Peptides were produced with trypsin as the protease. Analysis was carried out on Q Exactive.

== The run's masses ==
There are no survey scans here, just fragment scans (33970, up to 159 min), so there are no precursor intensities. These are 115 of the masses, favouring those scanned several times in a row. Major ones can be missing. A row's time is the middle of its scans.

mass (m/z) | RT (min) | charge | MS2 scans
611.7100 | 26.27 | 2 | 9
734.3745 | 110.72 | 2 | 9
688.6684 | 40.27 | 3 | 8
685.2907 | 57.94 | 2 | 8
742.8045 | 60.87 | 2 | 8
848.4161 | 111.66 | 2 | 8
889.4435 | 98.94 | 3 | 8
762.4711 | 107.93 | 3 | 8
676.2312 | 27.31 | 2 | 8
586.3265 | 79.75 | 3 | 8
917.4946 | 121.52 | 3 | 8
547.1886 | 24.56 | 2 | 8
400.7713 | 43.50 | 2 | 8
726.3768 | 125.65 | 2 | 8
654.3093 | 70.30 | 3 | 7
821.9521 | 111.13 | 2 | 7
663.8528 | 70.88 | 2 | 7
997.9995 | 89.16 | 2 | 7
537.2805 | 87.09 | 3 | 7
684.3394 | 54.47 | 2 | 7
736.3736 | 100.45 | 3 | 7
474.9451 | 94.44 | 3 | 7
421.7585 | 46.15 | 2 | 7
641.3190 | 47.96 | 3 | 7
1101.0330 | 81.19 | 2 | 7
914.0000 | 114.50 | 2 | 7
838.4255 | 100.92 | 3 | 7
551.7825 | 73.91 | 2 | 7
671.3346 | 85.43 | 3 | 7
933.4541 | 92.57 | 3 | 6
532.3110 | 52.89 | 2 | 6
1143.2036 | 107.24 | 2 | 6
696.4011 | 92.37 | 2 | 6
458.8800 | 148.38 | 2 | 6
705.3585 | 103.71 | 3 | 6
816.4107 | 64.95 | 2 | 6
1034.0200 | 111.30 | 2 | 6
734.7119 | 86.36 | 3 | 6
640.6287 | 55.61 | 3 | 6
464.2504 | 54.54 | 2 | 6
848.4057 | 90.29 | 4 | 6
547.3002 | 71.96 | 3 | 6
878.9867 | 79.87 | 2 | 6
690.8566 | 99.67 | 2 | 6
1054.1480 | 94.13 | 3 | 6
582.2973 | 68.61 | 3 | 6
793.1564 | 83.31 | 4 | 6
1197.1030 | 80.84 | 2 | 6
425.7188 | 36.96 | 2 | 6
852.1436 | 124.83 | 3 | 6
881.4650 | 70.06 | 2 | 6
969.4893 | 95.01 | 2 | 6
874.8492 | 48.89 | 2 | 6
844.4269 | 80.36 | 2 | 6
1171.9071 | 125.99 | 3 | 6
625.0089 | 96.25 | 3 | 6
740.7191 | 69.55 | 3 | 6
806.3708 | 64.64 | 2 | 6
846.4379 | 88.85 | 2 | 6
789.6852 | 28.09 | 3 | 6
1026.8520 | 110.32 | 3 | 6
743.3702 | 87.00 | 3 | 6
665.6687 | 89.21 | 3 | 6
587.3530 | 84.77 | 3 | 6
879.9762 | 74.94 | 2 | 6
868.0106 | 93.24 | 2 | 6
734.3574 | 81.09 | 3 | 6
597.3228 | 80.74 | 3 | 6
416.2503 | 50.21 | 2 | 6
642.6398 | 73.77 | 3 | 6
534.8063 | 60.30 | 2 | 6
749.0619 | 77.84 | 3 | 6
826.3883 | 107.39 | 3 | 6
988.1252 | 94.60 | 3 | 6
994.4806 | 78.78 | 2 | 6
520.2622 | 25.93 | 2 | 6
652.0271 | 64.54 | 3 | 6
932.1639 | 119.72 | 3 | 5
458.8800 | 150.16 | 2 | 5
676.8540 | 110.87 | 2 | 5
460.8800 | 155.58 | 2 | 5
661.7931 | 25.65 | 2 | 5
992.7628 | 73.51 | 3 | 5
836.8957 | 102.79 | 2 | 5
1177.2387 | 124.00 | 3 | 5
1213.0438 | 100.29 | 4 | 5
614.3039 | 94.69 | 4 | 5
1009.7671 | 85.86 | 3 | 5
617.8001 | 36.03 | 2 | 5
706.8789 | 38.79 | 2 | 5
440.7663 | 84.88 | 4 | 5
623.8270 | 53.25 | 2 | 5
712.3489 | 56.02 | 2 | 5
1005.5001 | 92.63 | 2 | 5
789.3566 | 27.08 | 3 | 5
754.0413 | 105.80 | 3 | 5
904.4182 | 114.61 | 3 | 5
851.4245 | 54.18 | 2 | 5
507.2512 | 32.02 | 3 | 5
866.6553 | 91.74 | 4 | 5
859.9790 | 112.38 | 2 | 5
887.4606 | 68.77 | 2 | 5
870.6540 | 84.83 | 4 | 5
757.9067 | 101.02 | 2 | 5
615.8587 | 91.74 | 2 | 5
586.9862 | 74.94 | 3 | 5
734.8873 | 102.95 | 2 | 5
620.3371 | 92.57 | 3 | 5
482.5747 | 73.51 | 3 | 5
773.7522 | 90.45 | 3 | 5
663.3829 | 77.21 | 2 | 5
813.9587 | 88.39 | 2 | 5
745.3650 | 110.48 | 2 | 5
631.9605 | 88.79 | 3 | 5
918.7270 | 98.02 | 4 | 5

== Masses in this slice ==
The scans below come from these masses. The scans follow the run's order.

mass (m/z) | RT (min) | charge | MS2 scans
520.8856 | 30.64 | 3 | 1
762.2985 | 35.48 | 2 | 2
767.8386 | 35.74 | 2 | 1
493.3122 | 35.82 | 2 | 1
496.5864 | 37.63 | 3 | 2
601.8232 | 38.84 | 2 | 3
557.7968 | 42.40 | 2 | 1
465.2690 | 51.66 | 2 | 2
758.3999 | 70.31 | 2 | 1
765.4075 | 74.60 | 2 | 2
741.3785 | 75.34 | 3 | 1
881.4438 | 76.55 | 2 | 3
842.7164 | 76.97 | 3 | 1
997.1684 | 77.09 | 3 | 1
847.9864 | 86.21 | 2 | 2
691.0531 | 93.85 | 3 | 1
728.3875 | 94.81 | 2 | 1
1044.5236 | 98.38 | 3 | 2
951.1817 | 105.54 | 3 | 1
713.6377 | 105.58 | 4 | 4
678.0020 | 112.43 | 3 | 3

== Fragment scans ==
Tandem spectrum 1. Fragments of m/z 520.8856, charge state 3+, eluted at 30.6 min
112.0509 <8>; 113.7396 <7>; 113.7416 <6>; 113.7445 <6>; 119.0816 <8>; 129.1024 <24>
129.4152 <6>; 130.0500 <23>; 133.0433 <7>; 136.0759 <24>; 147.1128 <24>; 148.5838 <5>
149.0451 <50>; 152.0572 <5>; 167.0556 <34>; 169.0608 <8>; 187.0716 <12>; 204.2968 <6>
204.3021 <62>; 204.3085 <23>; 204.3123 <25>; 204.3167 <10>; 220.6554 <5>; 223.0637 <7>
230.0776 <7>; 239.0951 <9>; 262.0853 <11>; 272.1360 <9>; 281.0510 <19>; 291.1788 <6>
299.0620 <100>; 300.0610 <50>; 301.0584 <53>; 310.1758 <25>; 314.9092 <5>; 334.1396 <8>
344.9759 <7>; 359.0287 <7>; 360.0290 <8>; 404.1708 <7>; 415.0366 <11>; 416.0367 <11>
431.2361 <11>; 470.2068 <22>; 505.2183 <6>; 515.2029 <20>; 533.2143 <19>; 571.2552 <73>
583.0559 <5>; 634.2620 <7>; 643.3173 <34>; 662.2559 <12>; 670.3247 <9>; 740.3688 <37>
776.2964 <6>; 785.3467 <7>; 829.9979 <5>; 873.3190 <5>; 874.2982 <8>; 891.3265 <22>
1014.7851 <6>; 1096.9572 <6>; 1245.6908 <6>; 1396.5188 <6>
Ion assignments: 147.1128 (y1 +K), 310.1758 (y2 +Y), 470.2068 (y3 +C[Carbamidomethyl]), 571.2552 (y4 +T), 670.3247 (y5 +V), 785.3467 (y6 +D), 272.1360 (b2 +RD), 533.2143 (b4 +C[Carbamidomethyl]T), 662.2559 (b5 +E), 776.2964 (b6 +N), 891.3265 (b7 +D), 129.1024 (y1-H2O), 873.3190 (b7-H2O), 874.2982 (b7-NH3), 1396.5188 (b11-H2O), 404.1708 (a3), 505.2183 (a4), 634.2620 (a5), 133.0433 (imm C(cam)), 136.0759 (imm Y)
Proposed sequence: RDC[Carbamidomethyl]TENDVTC[Carbamidomethyl]YK, probability 99%

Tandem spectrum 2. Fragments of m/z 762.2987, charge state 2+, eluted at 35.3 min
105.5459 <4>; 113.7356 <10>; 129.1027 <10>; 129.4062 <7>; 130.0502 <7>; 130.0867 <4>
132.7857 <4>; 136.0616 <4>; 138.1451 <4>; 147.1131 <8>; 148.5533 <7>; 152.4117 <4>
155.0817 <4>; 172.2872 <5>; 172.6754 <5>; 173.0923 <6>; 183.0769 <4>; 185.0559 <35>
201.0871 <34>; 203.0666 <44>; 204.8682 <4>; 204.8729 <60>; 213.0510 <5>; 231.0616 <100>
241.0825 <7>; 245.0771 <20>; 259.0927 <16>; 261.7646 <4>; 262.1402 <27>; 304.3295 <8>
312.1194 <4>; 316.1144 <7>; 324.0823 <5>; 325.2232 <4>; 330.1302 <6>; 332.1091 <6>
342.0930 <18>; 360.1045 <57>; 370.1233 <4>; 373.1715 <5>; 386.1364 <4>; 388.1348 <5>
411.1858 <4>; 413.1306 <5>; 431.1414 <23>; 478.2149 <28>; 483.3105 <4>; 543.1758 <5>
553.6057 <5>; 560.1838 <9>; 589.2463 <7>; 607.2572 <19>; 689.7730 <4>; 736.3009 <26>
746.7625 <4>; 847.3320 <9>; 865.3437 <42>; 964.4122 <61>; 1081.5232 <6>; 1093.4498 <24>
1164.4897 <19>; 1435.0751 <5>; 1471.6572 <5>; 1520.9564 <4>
Ion assignments: 147.1131 (y1 +K), 262.1402 (y2 +D), 478.2149 (y4 +SE), 607.2572 (y5 +E), 736.3009 (y6 +E), 865.3437 (y7 +E), 964.4122 (y8 +V), 1093.4498 (y9 +E), 1164.4897 (y10 +A), 231.0616 (b2 +DD), 360.1045 (b3 +E), 431.1414 (b4 +A), 560.1838 (b5 +E), 129.1027 (y1-H2O), 130.0867 (y1-NH3), 373.1715 (y3-H2O), 589.2463 (y5-H2O), 847.3320 (y7-H2O), 213.0510 (b2-H2O), 342.0930 (b3-H2O), 413.1306 (b4-H2O), 203.0666 (a2), 332.1091 (a3), 173.0923 (int EA-CO), 183.0769 (int EA-H2O), 201.0871 (int EA), 241.0825 (int EE-H2O), 245.0771 (int DE), 259.0927 (int EE), 312.1194 (int EAE-H2O), 316.1144 (int DEA), 330.1302 (int EAE), 370.1233 (int EEE-H2O), 388.1348 (int EEE)
Proposed sequence: DDEAEVEEESEDK, probability 99%

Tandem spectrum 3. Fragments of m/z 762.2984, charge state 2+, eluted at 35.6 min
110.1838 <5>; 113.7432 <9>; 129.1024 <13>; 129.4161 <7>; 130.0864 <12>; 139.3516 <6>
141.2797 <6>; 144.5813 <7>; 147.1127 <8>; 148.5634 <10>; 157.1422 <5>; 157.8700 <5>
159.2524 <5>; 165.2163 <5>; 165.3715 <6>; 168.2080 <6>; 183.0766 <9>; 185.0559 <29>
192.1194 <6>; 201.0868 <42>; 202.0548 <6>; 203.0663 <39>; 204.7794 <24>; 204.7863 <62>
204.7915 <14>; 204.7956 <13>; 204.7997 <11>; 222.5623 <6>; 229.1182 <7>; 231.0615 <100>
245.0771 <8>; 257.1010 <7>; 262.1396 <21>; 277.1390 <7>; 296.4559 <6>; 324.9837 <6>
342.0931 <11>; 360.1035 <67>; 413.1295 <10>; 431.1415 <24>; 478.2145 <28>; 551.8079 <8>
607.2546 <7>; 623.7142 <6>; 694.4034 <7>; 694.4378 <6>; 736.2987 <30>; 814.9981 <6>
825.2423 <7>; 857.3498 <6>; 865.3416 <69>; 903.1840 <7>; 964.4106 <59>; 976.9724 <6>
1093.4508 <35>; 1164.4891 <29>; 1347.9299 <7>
Same precursor as scan 2 and at about the same time. The peaks in common include that scan's y2, y4, y5, y6, y7, y8, y9 and y10.
Ion assignments: 147.1127 (y1 +K), 262.1396 (y2 +D), 478.2145 (y4 +SE), 607.2546 (y5 +E), 736.2987 (y6 +E), 865.3416 (y7 +E), 964.4106 (y8 +V), 1093.4508 (y9 +E), 1164.4891 (y10 +A), 231.0615 (b2 +DD), 360.1035 (b3 +E), 431.1415 (b4 +A), 129.1024 (y1-H2O), 130.0864 (y1-NH3), 342.0931 (b3-H2O), 413.1295 (b4-H2O), 203.0663 (a2), 183.0766 (int EA-H2O), 201.0868 (int EA), 229.1182 (int EV), 245.0771 (int DE)
Proposed sequence: DDEAEVEEESEDK, probability 99%

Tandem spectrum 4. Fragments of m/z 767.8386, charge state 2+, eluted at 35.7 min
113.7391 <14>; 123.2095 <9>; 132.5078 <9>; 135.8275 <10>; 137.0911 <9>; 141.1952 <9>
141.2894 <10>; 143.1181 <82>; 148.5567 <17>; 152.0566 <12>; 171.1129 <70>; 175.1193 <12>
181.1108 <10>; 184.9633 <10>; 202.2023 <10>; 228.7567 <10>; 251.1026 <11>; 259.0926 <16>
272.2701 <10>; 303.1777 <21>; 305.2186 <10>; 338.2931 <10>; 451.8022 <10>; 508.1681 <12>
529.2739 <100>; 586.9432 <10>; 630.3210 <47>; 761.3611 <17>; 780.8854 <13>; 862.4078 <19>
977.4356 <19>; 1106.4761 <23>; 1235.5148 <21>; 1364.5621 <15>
Ion assignments: 175.1193 (y1 +R), 303.1777 (y2 +Q), 529.2739 (y4 +PE), 630.3210 (y5 +T), 761.3611 (y6 +M), 862.4078 (y7 +T), 977.4356 (y8 +D), 1106.4761 (y9 +E), 1235.5148 (y10 +E), 1364.5621 (y11 +E), 171.1129 (b2 +AV), 143.1181 (a2), 259.0926 (int EE)
Proposed sequence: AVEEEDTMTPEQR, probability 99%

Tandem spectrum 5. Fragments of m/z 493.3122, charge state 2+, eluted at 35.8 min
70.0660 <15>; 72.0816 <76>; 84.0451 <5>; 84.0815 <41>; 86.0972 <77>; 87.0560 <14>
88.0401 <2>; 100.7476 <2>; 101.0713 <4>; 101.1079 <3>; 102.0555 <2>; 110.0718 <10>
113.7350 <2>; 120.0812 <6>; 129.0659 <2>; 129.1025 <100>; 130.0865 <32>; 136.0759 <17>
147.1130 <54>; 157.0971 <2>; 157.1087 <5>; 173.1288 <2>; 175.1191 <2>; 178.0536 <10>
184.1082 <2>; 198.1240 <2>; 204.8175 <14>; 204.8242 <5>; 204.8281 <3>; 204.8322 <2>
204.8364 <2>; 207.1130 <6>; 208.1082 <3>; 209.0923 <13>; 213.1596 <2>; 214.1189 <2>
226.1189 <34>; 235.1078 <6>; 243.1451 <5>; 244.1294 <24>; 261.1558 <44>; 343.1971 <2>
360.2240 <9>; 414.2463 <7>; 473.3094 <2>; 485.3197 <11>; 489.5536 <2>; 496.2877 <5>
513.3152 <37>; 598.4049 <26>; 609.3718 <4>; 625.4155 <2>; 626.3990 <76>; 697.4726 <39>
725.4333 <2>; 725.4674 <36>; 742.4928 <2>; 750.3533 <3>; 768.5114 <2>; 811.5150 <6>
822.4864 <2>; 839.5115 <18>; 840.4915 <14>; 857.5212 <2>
Ion assignments: 147.1130 (y1 +K), 261.1558 (y2 +N), 360.2240 (y3 +V), 473.3094 (y4 +I), 414.2463 (b4), 513.3152 (b5 +V), 626.3990 (b6 +I), 725.4674 (b7 +V), 839.5115 (b8 +N), 129.1025 (y1-H2O), 130.0865 (y1-NH3), 243.1451 (y2-H2O), 244.1294 (y2-NH3), 343.1971 (y3-NH3), 496.2877 (b5-NH3), 609.3718 (b6-NH3), 822.4864 (b8-NH3), 485.3197 (a5), 598.4049 (a6), 697.4726 (a7), 811.5150 (a8), 157.0971 (int GV), 213.1596 (int VI), 214.1189 (int VN), 72.0816 (imm V), 84.0815 (imm K-NH3), 86.0972 (imm L/I), 87.0560 (imm N), 101.1079 (imm K)
Proposed sequence: RSLGVIVNK, probability 99%

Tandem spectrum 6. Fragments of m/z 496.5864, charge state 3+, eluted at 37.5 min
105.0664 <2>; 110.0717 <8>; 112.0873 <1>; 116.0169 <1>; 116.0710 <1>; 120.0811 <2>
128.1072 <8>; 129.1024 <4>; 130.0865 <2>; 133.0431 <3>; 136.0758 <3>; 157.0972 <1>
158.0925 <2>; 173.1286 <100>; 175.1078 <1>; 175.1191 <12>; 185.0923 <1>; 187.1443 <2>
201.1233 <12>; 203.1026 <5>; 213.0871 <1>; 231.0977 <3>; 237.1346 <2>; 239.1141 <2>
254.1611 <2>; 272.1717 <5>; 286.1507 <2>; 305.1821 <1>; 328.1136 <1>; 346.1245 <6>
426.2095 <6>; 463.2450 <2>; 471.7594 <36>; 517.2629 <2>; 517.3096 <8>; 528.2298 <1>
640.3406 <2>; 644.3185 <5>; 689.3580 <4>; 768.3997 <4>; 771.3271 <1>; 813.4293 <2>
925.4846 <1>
Ion assignments: 175.1191 (y1 +R), 517.3096 (y4 +TLQ), 689.3580 (y6 +GD), 471.7594 (y8²⁺ +PR), 644.3185 (y11²⁺ +TED), 201.1233 (b2 +SI), 158.0925 (y1-NH3), 286.1507 (y2-NH3), 925.4846 (y8-NH3), 463.2450 (y8-NH3²⁺), 528.2298 (b5-H2O), 173.1286 (a2), 185.0923 (int DP-CO), 203.1026 (int TE-CO), 213.0871 (int DP), 231.0977 (int TE), 254.1611 (int PR), 328.1136 (int TED-H2O), 346.1245 (int TED), 426.2095 (int DPRG), 640.3406 (int PRGDTL), 112.0873 (imm R-NH3)
Proposed sequence: SITEDPRGDTLQR, probability 85%; else another sequence or form, probability 15%

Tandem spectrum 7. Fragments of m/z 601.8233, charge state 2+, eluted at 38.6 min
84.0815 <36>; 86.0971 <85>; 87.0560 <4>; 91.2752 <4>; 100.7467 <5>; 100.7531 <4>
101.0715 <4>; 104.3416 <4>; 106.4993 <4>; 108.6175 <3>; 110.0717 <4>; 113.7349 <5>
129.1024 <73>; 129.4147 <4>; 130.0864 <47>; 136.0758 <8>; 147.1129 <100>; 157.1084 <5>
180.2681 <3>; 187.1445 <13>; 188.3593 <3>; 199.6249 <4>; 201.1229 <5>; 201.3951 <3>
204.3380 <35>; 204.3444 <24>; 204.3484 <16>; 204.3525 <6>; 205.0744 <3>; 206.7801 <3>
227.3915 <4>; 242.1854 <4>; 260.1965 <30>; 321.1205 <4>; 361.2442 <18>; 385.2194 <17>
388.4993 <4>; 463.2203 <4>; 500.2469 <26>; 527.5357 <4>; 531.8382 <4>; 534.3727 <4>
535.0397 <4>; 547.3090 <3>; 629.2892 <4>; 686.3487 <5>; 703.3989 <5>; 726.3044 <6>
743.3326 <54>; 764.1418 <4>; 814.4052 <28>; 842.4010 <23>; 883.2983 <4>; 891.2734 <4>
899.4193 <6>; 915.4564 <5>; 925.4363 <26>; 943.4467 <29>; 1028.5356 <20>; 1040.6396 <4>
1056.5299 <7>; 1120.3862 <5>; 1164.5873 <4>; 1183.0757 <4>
Ion assignments: 147.1129 (y1 +K), 260.1965 (y2 +L), 361.2442 (y3 +T), 703.3989 (y6 +ENV), 385.2194 (b3 +RLD), 500.2469 (b4 +D), 629.2892 (b5 +E), 743.3326 (b6 +N), 842.4010 (b7 +V), 943.4467 (b8 +T), 1056.5299 (b9 +L), 129.1024 (y1-H2O), 130.0864 (y1-NH3), 242.1854 (y2-H2O), 1028.5356 (y9-H2O), 726.3044 (b6-NH3), 925.4363 (b8-H2O), 463.2203 (b8-H2O²⁺), 814.4052 (a7), 915.4564 (a8), 201.1229 (int VT), 84.0815 (imm K-NH3), 86.0971 (imm L/I), 87.0560 (imm N)
Proposed sequence: RLDDENVTLK, probability 99%

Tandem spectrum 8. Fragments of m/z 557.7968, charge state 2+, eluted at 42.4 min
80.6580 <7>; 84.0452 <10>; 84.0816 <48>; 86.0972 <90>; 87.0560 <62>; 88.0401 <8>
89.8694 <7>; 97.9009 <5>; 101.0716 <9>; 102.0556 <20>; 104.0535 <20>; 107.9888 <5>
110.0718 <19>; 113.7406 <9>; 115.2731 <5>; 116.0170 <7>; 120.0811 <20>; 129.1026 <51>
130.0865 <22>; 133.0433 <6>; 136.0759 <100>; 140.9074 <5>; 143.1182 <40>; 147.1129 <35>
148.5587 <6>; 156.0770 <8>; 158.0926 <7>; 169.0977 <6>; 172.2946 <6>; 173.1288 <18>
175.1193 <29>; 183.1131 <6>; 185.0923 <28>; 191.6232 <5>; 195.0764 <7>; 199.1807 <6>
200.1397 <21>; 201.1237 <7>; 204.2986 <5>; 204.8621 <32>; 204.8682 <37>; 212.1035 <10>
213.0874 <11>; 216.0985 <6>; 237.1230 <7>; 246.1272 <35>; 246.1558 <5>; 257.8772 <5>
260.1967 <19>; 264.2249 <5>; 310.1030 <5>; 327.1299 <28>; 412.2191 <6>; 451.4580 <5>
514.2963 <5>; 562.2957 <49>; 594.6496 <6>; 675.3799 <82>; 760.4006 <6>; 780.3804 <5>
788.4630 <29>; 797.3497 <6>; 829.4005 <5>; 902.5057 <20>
Ion assignments: 175.1193 (y1 +R), 246.1558 (y2 +A), 562.2957 (y5 +TNT), 675.3799 (y6 +I), 788.4630 (y7 +I), 902.5057 (y8 +N), 213.0874 (b2 +DP), 327.1299 (b3 +N), 158.0926 (y1-NH3), 195.0764 (b2-H2O), 310.1030 (b3-NH3), 88.0401 (a1), 185.0923 (a2), 86.0972 (imm L/I), 87.0560 (imm N)
Proposed sequence: DPNIITNTAR, probability 99%

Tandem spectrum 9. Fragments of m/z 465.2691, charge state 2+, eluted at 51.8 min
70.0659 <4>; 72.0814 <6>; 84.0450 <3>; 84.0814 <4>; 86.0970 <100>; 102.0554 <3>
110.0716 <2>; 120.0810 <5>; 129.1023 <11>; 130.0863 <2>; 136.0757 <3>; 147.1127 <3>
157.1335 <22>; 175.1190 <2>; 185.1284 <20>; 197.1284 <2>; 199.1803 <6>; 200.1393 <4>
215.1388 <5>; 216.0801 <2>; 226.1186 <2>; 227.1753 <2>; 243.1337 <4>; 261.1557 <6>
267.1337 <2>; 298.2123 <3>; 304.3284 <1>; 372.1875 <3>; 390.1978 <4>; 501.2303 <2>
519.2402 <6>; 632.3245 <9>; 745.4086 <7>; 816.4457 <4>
Ion assignments: 147.1127 (y1 +K), 261.1557 (y2 +N), 390.1978 (y3 +E), 519.2402 (y4 +E), 632.3245 (y5 +L), 745.4086 (y6 +L), 816.4457 (y7 +A), 185.1284 (b2 +LA), 298.2123 (b3 +L), 129.1023 (y1-H2O), 130.0863 (y1-NH3), 372.1875 (y3-H2O), 501.2303 (y4-H2O), 157.1335 (a2), 199.1803 (int LL-CO), 215.1388 (int LE-CO), 227.1753 (int LL), 243.1337 (int LE), 84.0450 (imm E-H2O), 84.0814 (imm K-NH3), 86.0970 (imm L/I), 102.0554 (imm E)
Proposed sequence: LALLEENK, probability 99%

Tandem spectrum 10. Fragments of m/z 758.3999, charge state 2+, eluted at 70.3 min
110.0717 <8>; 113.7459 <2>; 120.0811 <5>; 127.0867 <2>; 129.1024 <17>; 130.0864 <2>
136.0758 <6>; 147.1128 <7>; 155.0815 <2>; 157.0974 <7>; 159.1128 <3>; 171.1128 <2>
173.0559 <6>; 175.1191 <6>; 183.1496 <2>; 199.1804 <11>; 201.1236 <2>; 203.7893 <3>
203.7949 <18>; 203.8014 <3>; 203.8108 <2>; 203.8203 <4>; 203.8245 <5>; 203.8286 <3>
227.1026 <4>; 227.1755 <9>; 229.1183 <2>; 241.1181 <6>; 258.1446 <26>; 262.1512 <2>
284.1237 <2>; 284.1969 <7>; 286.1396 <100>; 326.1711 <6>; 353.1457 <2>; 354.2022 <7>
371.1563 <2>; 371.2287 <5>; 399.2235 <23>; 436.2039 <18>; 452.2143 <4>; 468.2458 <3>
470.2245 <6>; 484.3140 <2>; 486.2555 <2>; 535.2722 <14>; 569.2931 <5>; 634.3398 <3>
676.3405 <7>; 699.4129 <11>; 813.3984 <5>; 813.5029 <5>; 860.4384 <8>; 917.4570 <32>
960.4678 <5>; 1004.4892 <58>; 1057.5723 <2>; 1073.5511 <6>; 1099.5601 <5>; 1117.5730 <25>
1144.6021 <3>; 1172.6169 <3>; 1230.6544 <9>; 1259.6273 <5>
Ion assignments: 147.1128 (y1 +K), 436.2039 (y4 +SSD), 535.2722 (y5 +V), 634.3398 (y6 +V), 860.4384 (y8 +PE), 917.4570 (y9 +G), 1004.4892 (y10 +S), 1117.5730 (y11 +L), 1230.6544 (y12 +L), 173.0559 (b2 +DG), 286.1396 (b3 +L), 399.2235 (b4 +L), 129.1024 (y1-H2O), 130.0864 (y1-NH3), 1099.5601 (y11-H2O), 258.1446 (a3), 371.2287 (a4), 127.0867 (int GP-CO), 155.0815 (int GP), 171.1128 (int GL), 199.1804 (int LL-CO), 201.1236 (int LS), 227.1026 (int PE), 227.1755 (int LL), 229.1183 (int EV), 284.1237 (int GPE), 284.1969 (int GLL), 326.1711 (int PEV), 371.1563 (int SGPE)
Proposed sequence: DGLLLSGPEVVSSDK, probability 99%

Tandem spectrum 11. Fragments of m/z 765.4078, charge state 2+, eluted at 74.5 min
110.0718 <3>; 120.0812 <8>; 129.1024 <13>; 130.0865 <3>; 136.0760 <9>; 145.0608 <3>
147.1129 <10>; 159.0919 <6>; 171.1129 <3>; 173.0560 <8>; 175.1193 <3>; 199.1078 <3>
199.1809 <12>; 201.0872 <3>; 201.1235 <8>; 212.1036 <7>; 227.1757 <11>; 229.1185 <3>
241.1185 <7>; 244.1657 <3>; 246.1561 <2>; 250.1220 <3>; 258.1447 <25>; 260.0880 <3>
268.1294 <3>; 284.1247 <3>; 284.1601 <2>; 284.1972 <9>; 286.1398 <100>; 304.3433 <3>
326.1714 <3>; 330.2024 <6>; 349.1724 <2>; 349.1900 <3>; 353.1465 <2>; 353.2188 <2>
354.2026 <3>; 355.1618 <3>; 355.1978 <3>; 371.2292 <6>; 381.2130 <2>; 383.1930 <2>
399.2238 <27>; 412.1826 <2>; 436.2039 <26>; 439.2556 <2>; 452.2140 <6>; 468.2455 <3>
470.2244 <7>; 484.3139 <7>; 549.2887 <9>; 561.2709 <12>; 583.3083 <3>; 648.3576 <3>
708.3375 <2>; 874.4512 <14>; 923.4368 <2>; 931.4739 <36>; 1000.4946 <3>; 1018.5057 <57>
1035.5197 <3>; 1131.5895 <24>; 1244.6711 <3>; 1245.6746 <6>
Ion assignments: -
Proposed sequence: no confident match

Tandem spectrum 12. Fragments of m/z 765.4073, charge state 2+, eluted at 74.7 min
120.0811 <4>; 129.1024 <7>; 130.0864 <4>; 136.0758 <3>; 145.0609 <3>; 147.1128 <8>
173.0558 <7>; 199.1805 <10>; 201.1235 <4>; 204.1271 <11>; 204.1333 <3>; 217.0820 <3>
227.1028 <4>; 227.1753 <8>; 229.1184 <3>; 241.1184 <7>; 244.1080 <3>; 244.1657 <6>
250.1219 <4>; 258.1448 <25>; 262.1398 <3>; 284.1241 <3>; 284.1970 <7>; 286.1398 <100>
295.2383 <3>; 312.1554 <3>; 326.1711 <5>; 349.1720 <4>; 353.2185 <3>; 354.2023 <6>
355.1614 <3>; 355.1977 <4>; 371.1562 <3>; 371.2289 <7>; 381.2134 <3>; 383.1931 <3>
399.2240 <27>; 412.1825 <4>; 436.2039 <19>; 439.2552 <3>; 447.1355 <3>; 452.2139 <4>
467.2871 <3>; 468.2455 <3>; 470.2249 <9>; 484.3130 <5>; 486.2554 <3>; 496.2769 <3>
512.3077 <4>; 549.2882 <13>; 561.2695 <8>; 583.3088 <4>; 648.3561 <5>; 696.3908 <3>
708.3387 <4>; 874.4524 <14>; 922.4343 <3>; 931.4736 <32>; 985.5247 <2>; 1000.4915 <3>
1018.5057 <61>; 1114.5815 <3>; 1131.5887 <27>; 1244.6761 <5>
Ion assignments: -
Proposed sequence: unidentified

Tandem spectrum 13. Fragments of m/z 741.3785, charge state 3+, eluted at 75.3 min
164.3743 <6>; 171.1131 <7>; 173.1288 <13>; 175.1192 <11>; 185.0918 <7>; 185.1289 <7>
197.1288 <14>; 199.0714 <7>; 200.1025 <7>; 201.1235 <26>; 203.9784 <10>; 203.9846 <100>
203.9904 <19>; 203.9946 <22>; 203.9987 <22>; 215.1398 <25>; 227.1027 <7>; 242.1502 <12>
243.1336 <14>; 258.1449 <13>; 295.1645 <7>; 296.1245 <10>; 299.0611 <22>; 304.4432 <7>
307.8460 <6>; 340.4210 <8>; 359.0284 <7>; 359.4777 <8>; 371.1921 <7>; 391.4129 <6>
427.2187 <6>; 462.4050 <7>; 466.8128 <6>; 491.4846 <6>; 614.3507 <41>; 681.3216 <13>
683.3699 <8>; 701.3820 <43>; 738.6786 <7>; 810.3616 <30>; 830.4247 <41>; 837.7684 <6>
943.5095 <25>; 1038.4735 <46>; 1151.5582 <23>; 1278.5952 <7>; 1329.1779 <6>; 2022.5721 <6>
Ion assignments: 614.3507 (y5), 701.3820 (y6 +S), 830.4247 (y7 +E), 943.5095 (y8 +L), 201.1235 (b2 +LS), 681.3216 (b6), 810.3616 (b7 +E), 1038.4735 (b9 +VE), 1151.5582 (b10 +L), 258.1449 (y2-NH3), 683.3699 (y6-H2O), 173.1288 (a2), 185.0918 (int SP), 215.1398 (int EL-CO), 227.1027 (int PE), 242.1502 (int LQ), 243.1336 (int EL), 371.1921 (int ELQ), 427.2187 (int LESP)
Proposed sequence: LSDEVHEVELQLESPELQK, probability 99%

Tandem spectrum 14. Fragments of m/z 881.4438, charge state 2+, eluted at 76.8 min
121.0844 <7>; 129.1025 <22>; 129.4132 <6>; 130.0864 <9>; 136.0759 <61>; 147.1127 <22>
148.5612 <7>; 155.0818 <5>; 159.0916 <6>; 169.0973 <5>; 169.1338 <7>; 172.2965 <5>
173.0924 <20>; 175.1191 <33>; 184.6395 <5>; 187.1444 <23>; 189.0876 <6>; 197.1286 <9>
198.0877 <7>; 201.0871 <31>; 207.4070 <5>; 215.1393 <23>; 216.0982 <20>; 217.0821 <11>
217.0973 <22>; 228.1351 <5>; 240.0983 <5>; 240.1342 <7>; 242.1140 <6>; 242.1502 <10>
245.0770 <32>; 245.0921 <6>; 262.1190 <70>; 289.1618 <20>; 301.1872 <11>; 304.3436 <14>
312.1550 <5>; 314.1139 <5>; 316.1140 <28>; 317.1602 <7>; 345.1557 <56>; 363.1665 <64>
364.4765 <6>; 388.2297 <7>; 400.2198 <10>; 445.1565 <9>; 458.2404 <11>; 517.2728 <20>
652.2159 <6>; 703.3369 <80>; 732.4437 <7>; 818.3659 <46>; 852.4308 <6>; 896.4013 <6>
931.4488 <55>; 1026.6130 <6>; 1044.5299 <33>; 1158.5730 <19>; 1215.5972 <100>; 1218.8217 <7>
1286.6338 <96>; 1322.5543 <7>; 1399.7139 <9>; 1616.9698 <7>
Ion assignments: 175.1191 (y1 +R), 289.1618 (y2 +N), 388.2297 (y3 +V), 517.2728 (y4 +E), 703.3369 (y6 +GE), 818.3659 (y7 +D), 931.4488 (y8 +L), 1044.5299 (y9 +L), 1158.5730 (y10 +N), 1215.5972 (y11 +G), 1286.6338 (y12 +A), 1399.7139 (y13 +L), 262.1190 (b2 +FN), 363.1665 (b3 +T), 245.0921 (b2-NH3), 345.1557 (b3-H2O), 458.2404 (b4-H2O), 187.1444 (int TL-CO), 197.1286 (int TL-H2O), 198.0877 (int NT-H2O), 215.1393 (int TL), 216.0982 (int NT), 228.1351 (int NL), 242.1502 (int LAG), 316.1140 (int GEE), 400.2198 (int NTLA)
Proposed sequence: FNTLAGNLLDGEEVNR, probability 99%

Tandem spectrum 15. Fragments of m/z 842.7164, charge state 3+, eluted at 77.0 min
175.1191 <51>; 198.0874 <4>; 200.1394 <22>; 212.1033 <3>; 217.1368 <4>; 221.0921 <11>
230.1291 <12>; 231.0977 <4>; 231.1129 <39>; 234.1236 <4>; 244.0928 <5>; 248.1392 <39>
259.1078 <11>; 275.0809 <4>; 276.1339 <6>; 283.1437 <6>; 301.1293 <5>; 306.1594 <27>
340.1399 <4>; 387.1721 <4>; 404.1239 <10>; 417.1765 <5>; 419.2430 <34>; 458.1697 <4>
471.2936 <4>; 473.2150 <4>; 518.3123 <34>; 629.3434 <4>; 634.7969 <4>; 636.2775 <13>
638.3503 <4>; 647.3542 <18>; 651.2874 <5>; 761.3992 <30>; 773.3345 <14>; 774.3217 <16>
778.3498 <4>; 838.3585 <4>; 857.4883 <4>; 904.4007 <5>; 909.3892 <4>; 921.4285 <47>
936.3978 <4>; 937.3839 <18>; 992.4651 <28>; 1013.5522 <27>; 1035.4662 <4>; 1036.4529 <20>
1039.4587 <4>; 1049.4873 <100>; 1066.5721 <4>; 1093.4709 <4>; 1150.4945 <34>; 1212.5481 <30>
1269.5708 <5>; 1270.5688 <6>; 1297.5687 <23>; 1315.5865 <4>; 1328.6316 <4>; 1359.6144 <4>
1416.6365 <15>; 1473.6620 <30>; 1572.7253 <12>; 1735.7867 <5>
Ion assignments: 175.1191 (y1 +R), 306.1594 (y2 +M), 419.2430 (y3 +L), 518.3123 (y4 +V), 647.3542 (y5 +E), 761.3992 (y6 +N), 921.4285 (y7 +C[Carbamidomethyl]), 992.4651 (y8 +A), 1049.4873 (y9 +G), 1212.5481 (y10 +Y), 1359.6144 (y11 +F), 1416.6365 (y12 +G), 1473.6620 (y13 +G), 1572.7253 (y14 +V), 1735.7867 (y15 +Y), 276.1339 (b2 +QF), 629.3434 (y5-H2O), 904.4007 (y7-NH3), 778.3498 (y14-NH3²⁺), 259.1078 (b2-NH3), 417.1765 (b4-NH3), 473.2150 (b5-H2O), 636.2775 (b6-H2O), 773.3345 (b7-H2O), 774.3217 (b7-NH3), 387.1721 (b7-H2O²⁺), 936.3978 (b8-H2O), 937.3839 (b8-NH3), 1035.4662 (b9-H2O), 1036.4529 (b9-NH3), 1093.4709 (b10-NH3), 1150.4945 (b11-NH3), 1297.5687 (b12-NH3), 248.1392 (a2), 221.0921 (int GY), 244.0928 (int NE), 275.0809 (int C[Carbamidomethyl]N), 301.1293 (int YH), 404.1239 (int C[Carbamidomethyl]NE)
Proposed sequence: QFGTGYHYVGGFYGAC[Carbamidomethyl]NEVLMR, probability 99%

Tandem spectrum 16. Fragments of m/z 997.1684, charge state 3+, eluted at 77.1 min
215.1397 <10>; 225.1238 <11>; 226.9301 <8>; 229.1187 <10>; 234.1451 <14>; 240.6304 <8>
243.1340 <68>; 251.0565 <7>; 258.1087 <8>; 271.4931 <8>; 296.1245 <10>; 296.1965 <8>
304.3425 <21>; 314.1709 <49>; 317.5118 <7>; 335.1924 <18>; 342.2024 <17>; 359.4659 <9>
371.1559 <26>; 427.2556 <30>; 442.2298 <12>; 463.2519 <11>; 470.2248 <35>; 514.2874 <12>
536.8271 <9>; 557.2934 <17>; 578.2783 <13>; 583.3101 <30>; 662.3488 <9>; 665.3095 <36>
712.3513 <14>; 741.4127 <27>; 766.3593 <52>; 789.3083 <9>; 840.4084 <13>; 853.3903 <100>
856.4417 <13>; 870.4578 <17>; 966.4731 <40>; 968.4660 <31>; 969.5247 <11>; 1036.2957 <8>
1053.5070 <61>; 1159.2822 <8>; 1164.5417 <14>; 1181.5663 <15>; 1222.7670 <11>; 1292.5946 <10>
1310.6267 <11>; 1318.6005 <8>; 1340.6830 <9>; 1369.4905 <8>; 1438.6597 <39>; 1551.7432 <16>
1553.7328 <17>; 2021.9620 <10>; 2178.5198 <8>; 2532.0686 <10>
Ion assignments: 234.1451 (y2 +SK), 335.1924 (y3 +T), 463.2519 (y4 +Q), 578.2783 (y5 +D), 665.3095 (y6 +S), 766.3593 (y7 +T), 853.3903 (y8 +S), 966.4731 (y9 +L), 1053.5070 (y10 +S), 1181.5663 (y11 +Q), 1438.6597 (y13 +EQ), 1551.7432 (y14 +I), 314.1709 (b3 +AIE), 427.2556 (b4 +L), 514.2874 (b5 +S), 741.4127 (b7 +QV), 870.4578 (b8 +E), 969.5247 (b9 +V), 1164.5417 (y11-NH3), 1292.5946 (y12-NH3), 215.1397 (int IE-CO), 225.1238 (int IE-H2O), 229.1187 (int VE), 243.1340 (int IE), 258.1087 (int EQ), 342.2024 (int VIE), 371.1559 (int PSEG), 470.2248 (int PSEGV), 583.3101 (int PSEGVI)
Proposed sequence: AIELSQVEVPSEGVIEQQSLSTSDQTSK, probability 99%

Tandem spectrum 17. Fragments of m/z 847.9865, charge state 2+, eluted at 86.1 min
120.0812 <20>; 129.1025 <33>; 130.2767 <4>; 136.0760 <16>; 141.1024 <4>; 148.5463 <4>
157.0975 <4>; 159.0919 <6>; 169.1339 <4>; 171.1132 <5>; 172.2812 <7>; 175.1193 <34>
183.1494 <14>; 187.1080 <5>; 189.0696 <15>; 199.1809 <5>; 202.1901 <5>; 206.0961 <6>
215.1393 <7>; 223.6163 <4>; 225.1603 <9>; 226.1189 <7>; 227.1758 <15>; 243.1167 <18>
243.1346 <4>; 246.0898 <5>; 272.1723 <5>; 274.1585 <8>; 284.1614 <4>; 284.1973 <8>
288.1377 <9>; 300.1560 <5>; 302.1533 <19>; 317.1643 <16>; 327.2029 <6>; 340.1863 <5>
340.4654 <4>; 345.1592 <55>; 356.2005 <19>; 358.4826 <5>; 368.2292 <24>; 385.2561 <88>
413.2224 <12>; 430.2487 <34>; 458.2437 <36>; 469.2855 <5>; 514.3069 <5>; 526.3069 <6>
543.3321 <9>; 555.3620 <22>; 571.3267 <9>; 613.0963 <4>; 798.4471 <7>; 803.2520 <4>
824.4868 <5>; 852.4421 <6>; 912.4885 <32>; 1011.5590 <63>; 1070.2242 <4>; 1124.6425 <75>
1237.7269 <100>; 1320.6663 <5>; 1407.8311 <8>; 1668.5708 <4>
Ion assignments: 175.1193 (y1 +R), 385.2561 (y3 +PI), 555.3620 (y5 +GI), 798.4471 (y7 +NE), 912.4885 (y8 +N), 1124.6425 (y10 +IV), 1237.7269 (y11 +I), 1407.8311 (y13 +GI), 157.0975 (b2 +GV), 288.1377 (b3 +M), 345.1592 (b4 +G), 458.2437 (b5 +I), 571.3267 (b6 +I), 1011.5590 (b10), 368.2292 (y3-NH3), 129.1025 (a2), 317.1643 (a4), 430.2487 (a5), 543.3321 (a6), 171.1132 (int GI), 189.0696 (int MG), 199.1809 (int II-CO), 227.1758 (int II), 284.1973 (int GII), 300.1560 (int EGI), 302.1533 (int MGI), 327.2029 (int IVN)
Proposed sequence: GVMGIIIVNNEGIPIR, probability 99%

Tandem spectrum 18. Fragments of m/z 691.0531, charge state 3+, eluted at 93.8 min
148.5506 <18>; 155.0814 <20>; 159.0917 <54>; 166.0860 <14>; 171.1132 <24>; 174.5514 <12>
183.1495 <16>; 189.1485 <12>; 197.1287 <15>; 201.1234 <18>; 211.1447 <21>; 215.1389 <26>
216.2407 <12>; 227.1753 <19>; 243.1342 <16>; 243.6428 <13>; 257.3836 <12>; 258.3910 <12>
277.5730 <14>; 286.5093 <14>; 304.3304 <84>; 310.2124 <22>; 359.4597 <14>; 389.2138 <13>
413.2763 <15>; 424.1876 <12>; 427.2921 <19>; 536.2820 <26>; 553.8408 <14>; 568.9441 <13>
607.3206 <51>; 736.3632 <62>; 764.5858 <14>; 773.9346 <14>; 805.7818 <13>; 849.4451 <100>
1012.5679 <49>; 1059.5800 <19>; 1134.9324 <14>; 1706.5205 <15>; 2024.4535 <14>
Ion assignments: 389.2138 (y4), 536.2820 (y5 +F), 607.3206 (y6 +A), 736.3632 (y7 +E), 849.4451 (y8 +L), 1059.5800 (y10 +PL), 1012.5679 (b9), 201.1234 (y2-NH3)
Proposed sequence: IKDVILESNPLLEAFGNAK, probability 90%

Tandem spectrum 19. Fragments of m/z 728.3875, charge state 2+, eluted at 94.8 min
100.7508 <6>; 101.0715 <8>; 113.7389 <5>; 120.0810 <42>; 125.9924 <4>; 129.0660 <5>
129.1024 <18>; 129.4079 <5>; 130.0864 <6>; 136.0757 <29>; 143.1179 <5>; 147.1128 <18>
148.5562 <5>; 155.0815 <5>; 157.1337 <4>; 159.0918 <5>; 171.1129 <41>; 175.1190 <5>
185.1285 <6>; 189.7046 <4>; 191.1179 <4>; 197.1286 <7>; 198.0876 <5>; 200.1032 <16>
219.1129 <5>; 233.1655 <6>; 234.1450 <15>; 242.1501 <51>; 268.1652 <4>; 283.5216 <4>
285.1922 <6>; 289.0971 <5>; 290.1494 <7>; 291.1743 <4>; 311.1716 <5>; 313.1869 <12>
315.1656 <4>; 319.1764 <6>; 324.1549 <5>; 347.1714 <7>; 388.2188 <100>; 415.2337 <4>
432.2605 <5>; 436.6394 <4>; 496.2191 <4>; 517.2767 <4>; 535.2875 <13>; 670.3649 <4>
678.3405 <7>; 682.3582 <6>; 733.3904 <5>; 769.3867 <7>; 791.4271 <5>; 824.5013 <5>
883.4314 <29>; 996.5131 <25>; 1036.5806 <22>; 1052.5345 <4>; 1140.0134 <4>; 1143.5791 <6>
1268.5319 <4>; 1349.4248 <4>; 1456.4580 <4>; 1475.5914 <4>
Ion assignments: 147.1128 (y1 +K), 234.1450 (y2 +S), 388.2188 (y4 +PG), 535.2875 (y5 +F), 682.3582 (y6 +F), 769.3867 (y7 +S), 883.4314 (y8 +N), 996.5131 (y9 +L), 1143.5791 (y10 +F), 171.1129 (b2 +IG), 242.1501 (b3 +A), 313.1869 (b4 +A), 129.1024 (y1-H2O), 130.0864 (y1-NH3), 517.2767 (y5-H2O), 143.1179 (a2), 285.1922 (a4), 101.0715 (int GA-CO), 129.0660 (int GA), 155.0815 (int PG), 191.1179 (int AF-CO), 200.1032 (int GAA), 219.1129 (int AF), 290.1494 (int AAF), 315.1656 (int LNS), 347.1714 (int GAAF), 496.2191 (int NSFF), 120.0810 (imm F)
Proposed sequence: IGAAFLNSFFPGSK, probability 99%

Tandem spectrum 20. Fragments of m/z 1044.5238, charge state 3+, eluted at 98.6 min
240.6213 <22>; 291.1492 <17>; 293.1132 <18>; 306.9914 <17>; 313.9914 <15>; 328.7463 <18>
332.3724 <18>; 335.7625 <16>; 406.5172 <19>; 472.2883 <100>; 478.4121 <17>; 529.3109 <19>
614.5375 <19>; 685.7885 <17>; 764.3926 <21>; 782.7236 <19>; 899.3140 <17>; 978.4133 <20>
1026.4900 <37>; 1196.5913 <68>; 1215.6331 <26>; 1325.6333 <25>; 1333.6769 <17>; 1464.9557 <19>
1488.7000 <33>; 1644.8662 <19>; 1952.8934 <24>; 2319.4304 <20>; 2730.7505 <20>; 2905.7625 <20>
Ion assignments: 472.2883 (y4), 764.3926 (y6 +YE), 1026.4900 (y8 +DF), 1196.5913 (y10 +GI), 1325.6333 (y11 +E), 1488.7000 (y12 +Y), 529.3109 (b5), 1215.6331 (b12), 293.1132 (int YE)
Proposed sequence: RTLSASAQASIEIDSLYEGIDFYEPISR, probability 90%

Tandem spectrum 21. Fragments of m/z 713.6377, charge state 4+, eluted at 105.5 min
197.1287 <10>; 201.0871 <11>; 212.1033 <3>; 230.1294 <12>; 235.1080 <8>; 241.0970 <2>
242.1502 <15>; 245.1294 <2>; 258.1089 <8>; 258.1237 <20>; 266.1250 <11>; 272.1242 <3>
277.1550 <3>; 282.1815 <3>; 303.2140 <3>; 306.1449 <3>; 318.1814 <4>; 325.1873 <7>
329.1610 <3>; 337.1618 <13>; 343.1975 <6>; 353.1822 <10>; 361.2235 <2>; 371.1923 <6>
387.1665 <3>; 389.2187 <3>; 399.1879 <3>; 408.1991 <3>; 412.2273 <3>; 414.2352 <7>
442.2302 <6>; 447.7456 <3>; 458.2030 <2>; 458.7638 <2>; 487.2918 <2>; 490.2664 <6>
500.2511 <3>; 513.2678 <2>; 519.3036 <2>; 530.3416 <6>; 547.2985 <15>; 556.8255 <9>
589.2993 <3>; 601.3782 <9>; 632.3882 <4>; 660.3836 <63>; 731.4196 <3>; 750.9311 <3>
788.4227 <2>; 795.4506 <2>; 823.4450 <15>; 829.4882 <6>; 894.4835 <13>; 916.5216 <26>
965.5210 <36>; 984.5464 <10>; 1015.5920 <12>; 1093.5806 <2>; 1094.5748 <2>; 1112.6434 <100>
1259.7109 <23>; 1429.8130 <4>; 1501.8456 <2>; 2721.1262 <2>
Ion assignments: 303.2140 (y2 +RK), 530.3416 (y4 +NL), 601.3782 (y5 +A), 829.4882 (y7 +DL), 916.5216 (y8 +S), 458.7638 (y8²⁺), 1015.5920 (y9 +V), 1112.6434 (y10 +P), 556.8255 (y10²⁺), 1259.7109 (y11 +F), 1429.8130 (y13 +GL), 750.9311 (y14²⁺ +A), 266.1250 (b3 +GHA), 337.1618 (b4 +A), 547.2985 (b6 +PI), 660.3836 (b7 +L), 823.4450 (b8 +Y), 412.2273 (b8²⁺), 894.4835 (b9 +A), 447.7456 (b9²⁺), 965.5210 (b10 +A), 519.3036 (a6), 632.3882 (a7), 795.4506 (a8), 197.1287 (int PV), 201.0871 (int AE), 230.1294 (int AW-CO), 235.1080 (int YA), 242.1502 (int AGL), 245.1294 (int FP), 258.1089 (int EAG), 258.1237 (int AW), 272.1242 (int AEA), 277.1550 (int LY), 282.1815 (int API), 306.1449 (int YAA), 318.1814 (int GLF), 329.1610 (int AAW), 371.1923 (int EAGL), 387.1665 (int WAE), 389.2187 (int AGLF), 399.1879 (int PVSD), 458.2030 (int AWAE), 487.2918 (int PILY)
Proposed sequence: GHAAPILYAAWAEAGLFPVSDLANLRK, probability 99%

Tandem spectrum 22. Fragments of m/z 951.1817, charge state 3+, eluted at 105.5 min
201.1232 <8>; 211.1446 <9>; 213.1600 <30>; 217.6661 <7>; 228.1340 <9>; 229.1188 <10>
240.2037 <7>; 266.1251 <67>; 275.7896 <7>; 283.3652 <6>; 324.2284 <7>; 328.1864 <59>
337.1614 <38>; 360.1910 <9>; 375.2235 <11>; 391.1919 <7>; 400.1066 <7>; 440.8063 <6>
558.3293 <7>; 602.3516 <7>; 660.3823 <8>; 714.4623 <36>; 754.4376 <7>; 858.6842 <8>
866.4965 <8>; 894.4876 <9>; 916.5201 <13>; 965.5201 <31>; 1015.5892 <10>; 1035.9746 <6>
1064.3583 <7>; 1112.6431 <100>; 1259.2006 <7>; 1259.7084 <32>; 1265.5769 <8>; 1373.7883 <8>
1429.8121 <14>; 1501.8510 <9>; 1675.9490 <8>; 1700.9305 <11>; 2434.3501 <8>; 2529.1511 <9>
Same neutral mass as scan 21, in a different charge state and at about the same time. Recurring here: that scan's b7, b9, b10, y8, y9, y10, y11 and y13.
Ion assignments: 714.4623 (y6), 916.5201 (y8 +SD), 1015.5892 (y9 +V), 1112.6431 (y10 +P), 1259.7084 (y11 +F), 1429.8121 (y13 +GL), 1700.9305 (y16 +AEA), 266.1251 (b3 +GHA), 337.1614 (b4 +A), 660.3823 (b7 +PIL), 894.4876 (b9 +YA), 965.5201 (b10 +A), 201.1232 (int DL-CO), 211.1446 (int PI), 228.1340 (int NL), 229.1188 (int DL), 324.2284 (int PIL), 558.3293 (int PILYA)
Proposed sequence: GHAAPILYAAWAEAGLFPVSDLANLRK, probability 90%

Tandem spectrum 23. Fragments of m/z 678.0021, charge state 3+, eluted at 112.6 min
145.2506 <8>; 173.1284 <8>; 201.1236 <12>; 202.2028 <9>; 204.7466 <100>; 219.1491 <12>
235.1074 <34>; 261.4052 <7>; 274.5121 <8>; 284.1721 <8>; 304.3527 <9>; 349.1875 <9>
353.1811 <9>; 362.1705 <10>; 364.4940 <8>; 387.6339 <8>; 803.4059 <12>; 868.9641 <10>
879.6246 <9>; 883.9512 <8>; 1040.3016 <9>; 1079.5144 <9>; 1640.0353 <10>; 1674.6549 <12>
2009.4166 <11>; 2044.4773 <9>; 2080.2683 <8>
Ion assignments: 284.1721 (y2 +HK), 803.4059 (y6), 1079.5144 (y8 +FE), 201.1236 (b2 +IS), 173.1284 (a2)
Proposed sequence: ISFVDFMLFEYLDQHK, probability 90%

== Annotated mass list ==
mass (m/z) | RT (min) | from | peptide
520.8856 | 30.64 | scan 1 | RDC[Carbamidomethyl]TENDVTC[Carbamidomethyl]YK
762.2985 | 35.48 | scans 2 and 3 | DDEAEVEEESEDK
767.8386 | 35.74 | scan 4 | AVEEEDTMTPEQR
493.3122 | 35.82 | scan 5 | RSLGVIVNK
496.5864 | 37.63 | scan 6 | SITEDPRGDTLQR
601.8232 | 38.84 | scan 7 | RLDDENVTLK
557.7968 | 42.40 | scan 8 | DPNIITNTAR
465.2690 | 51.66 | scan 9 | LALLEENK
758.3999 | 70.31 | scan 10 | DGLLLSGPEVVSSDK
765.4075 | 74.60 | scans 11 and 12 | unlabelled
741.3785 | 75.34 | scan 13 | LSDEVHEVELQLESPELQK
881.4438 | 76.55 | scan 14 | FNTLAGNLLDGEEVNR
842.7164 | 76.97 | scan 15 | QFGTGYHYVGGFYGAC[Carbamidomethyl]NEVLMR
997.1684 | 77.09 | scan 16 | AIELSQVEVPSEGVIEQQSLSTSDQTSK
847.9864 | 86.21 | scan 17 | GVMGIIIVNNEGIPIR
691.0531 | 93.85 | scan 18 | IKDVILESNPLLEAFGNAK
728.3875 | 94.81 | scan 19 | IGAAFLNSFFPGSK
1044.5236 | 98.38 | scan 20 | RTLSASAQASIEIDSLYEGIDFYEPISR
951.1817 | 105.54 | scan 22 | GHAAPILYAAWAEAGLFPVSDLANLRK
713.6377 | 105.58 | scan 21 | GHAAPILYAAWAEAGLFPVSDLANLRK
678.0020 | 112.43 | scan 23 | ISFVDFMLFEYLDQHK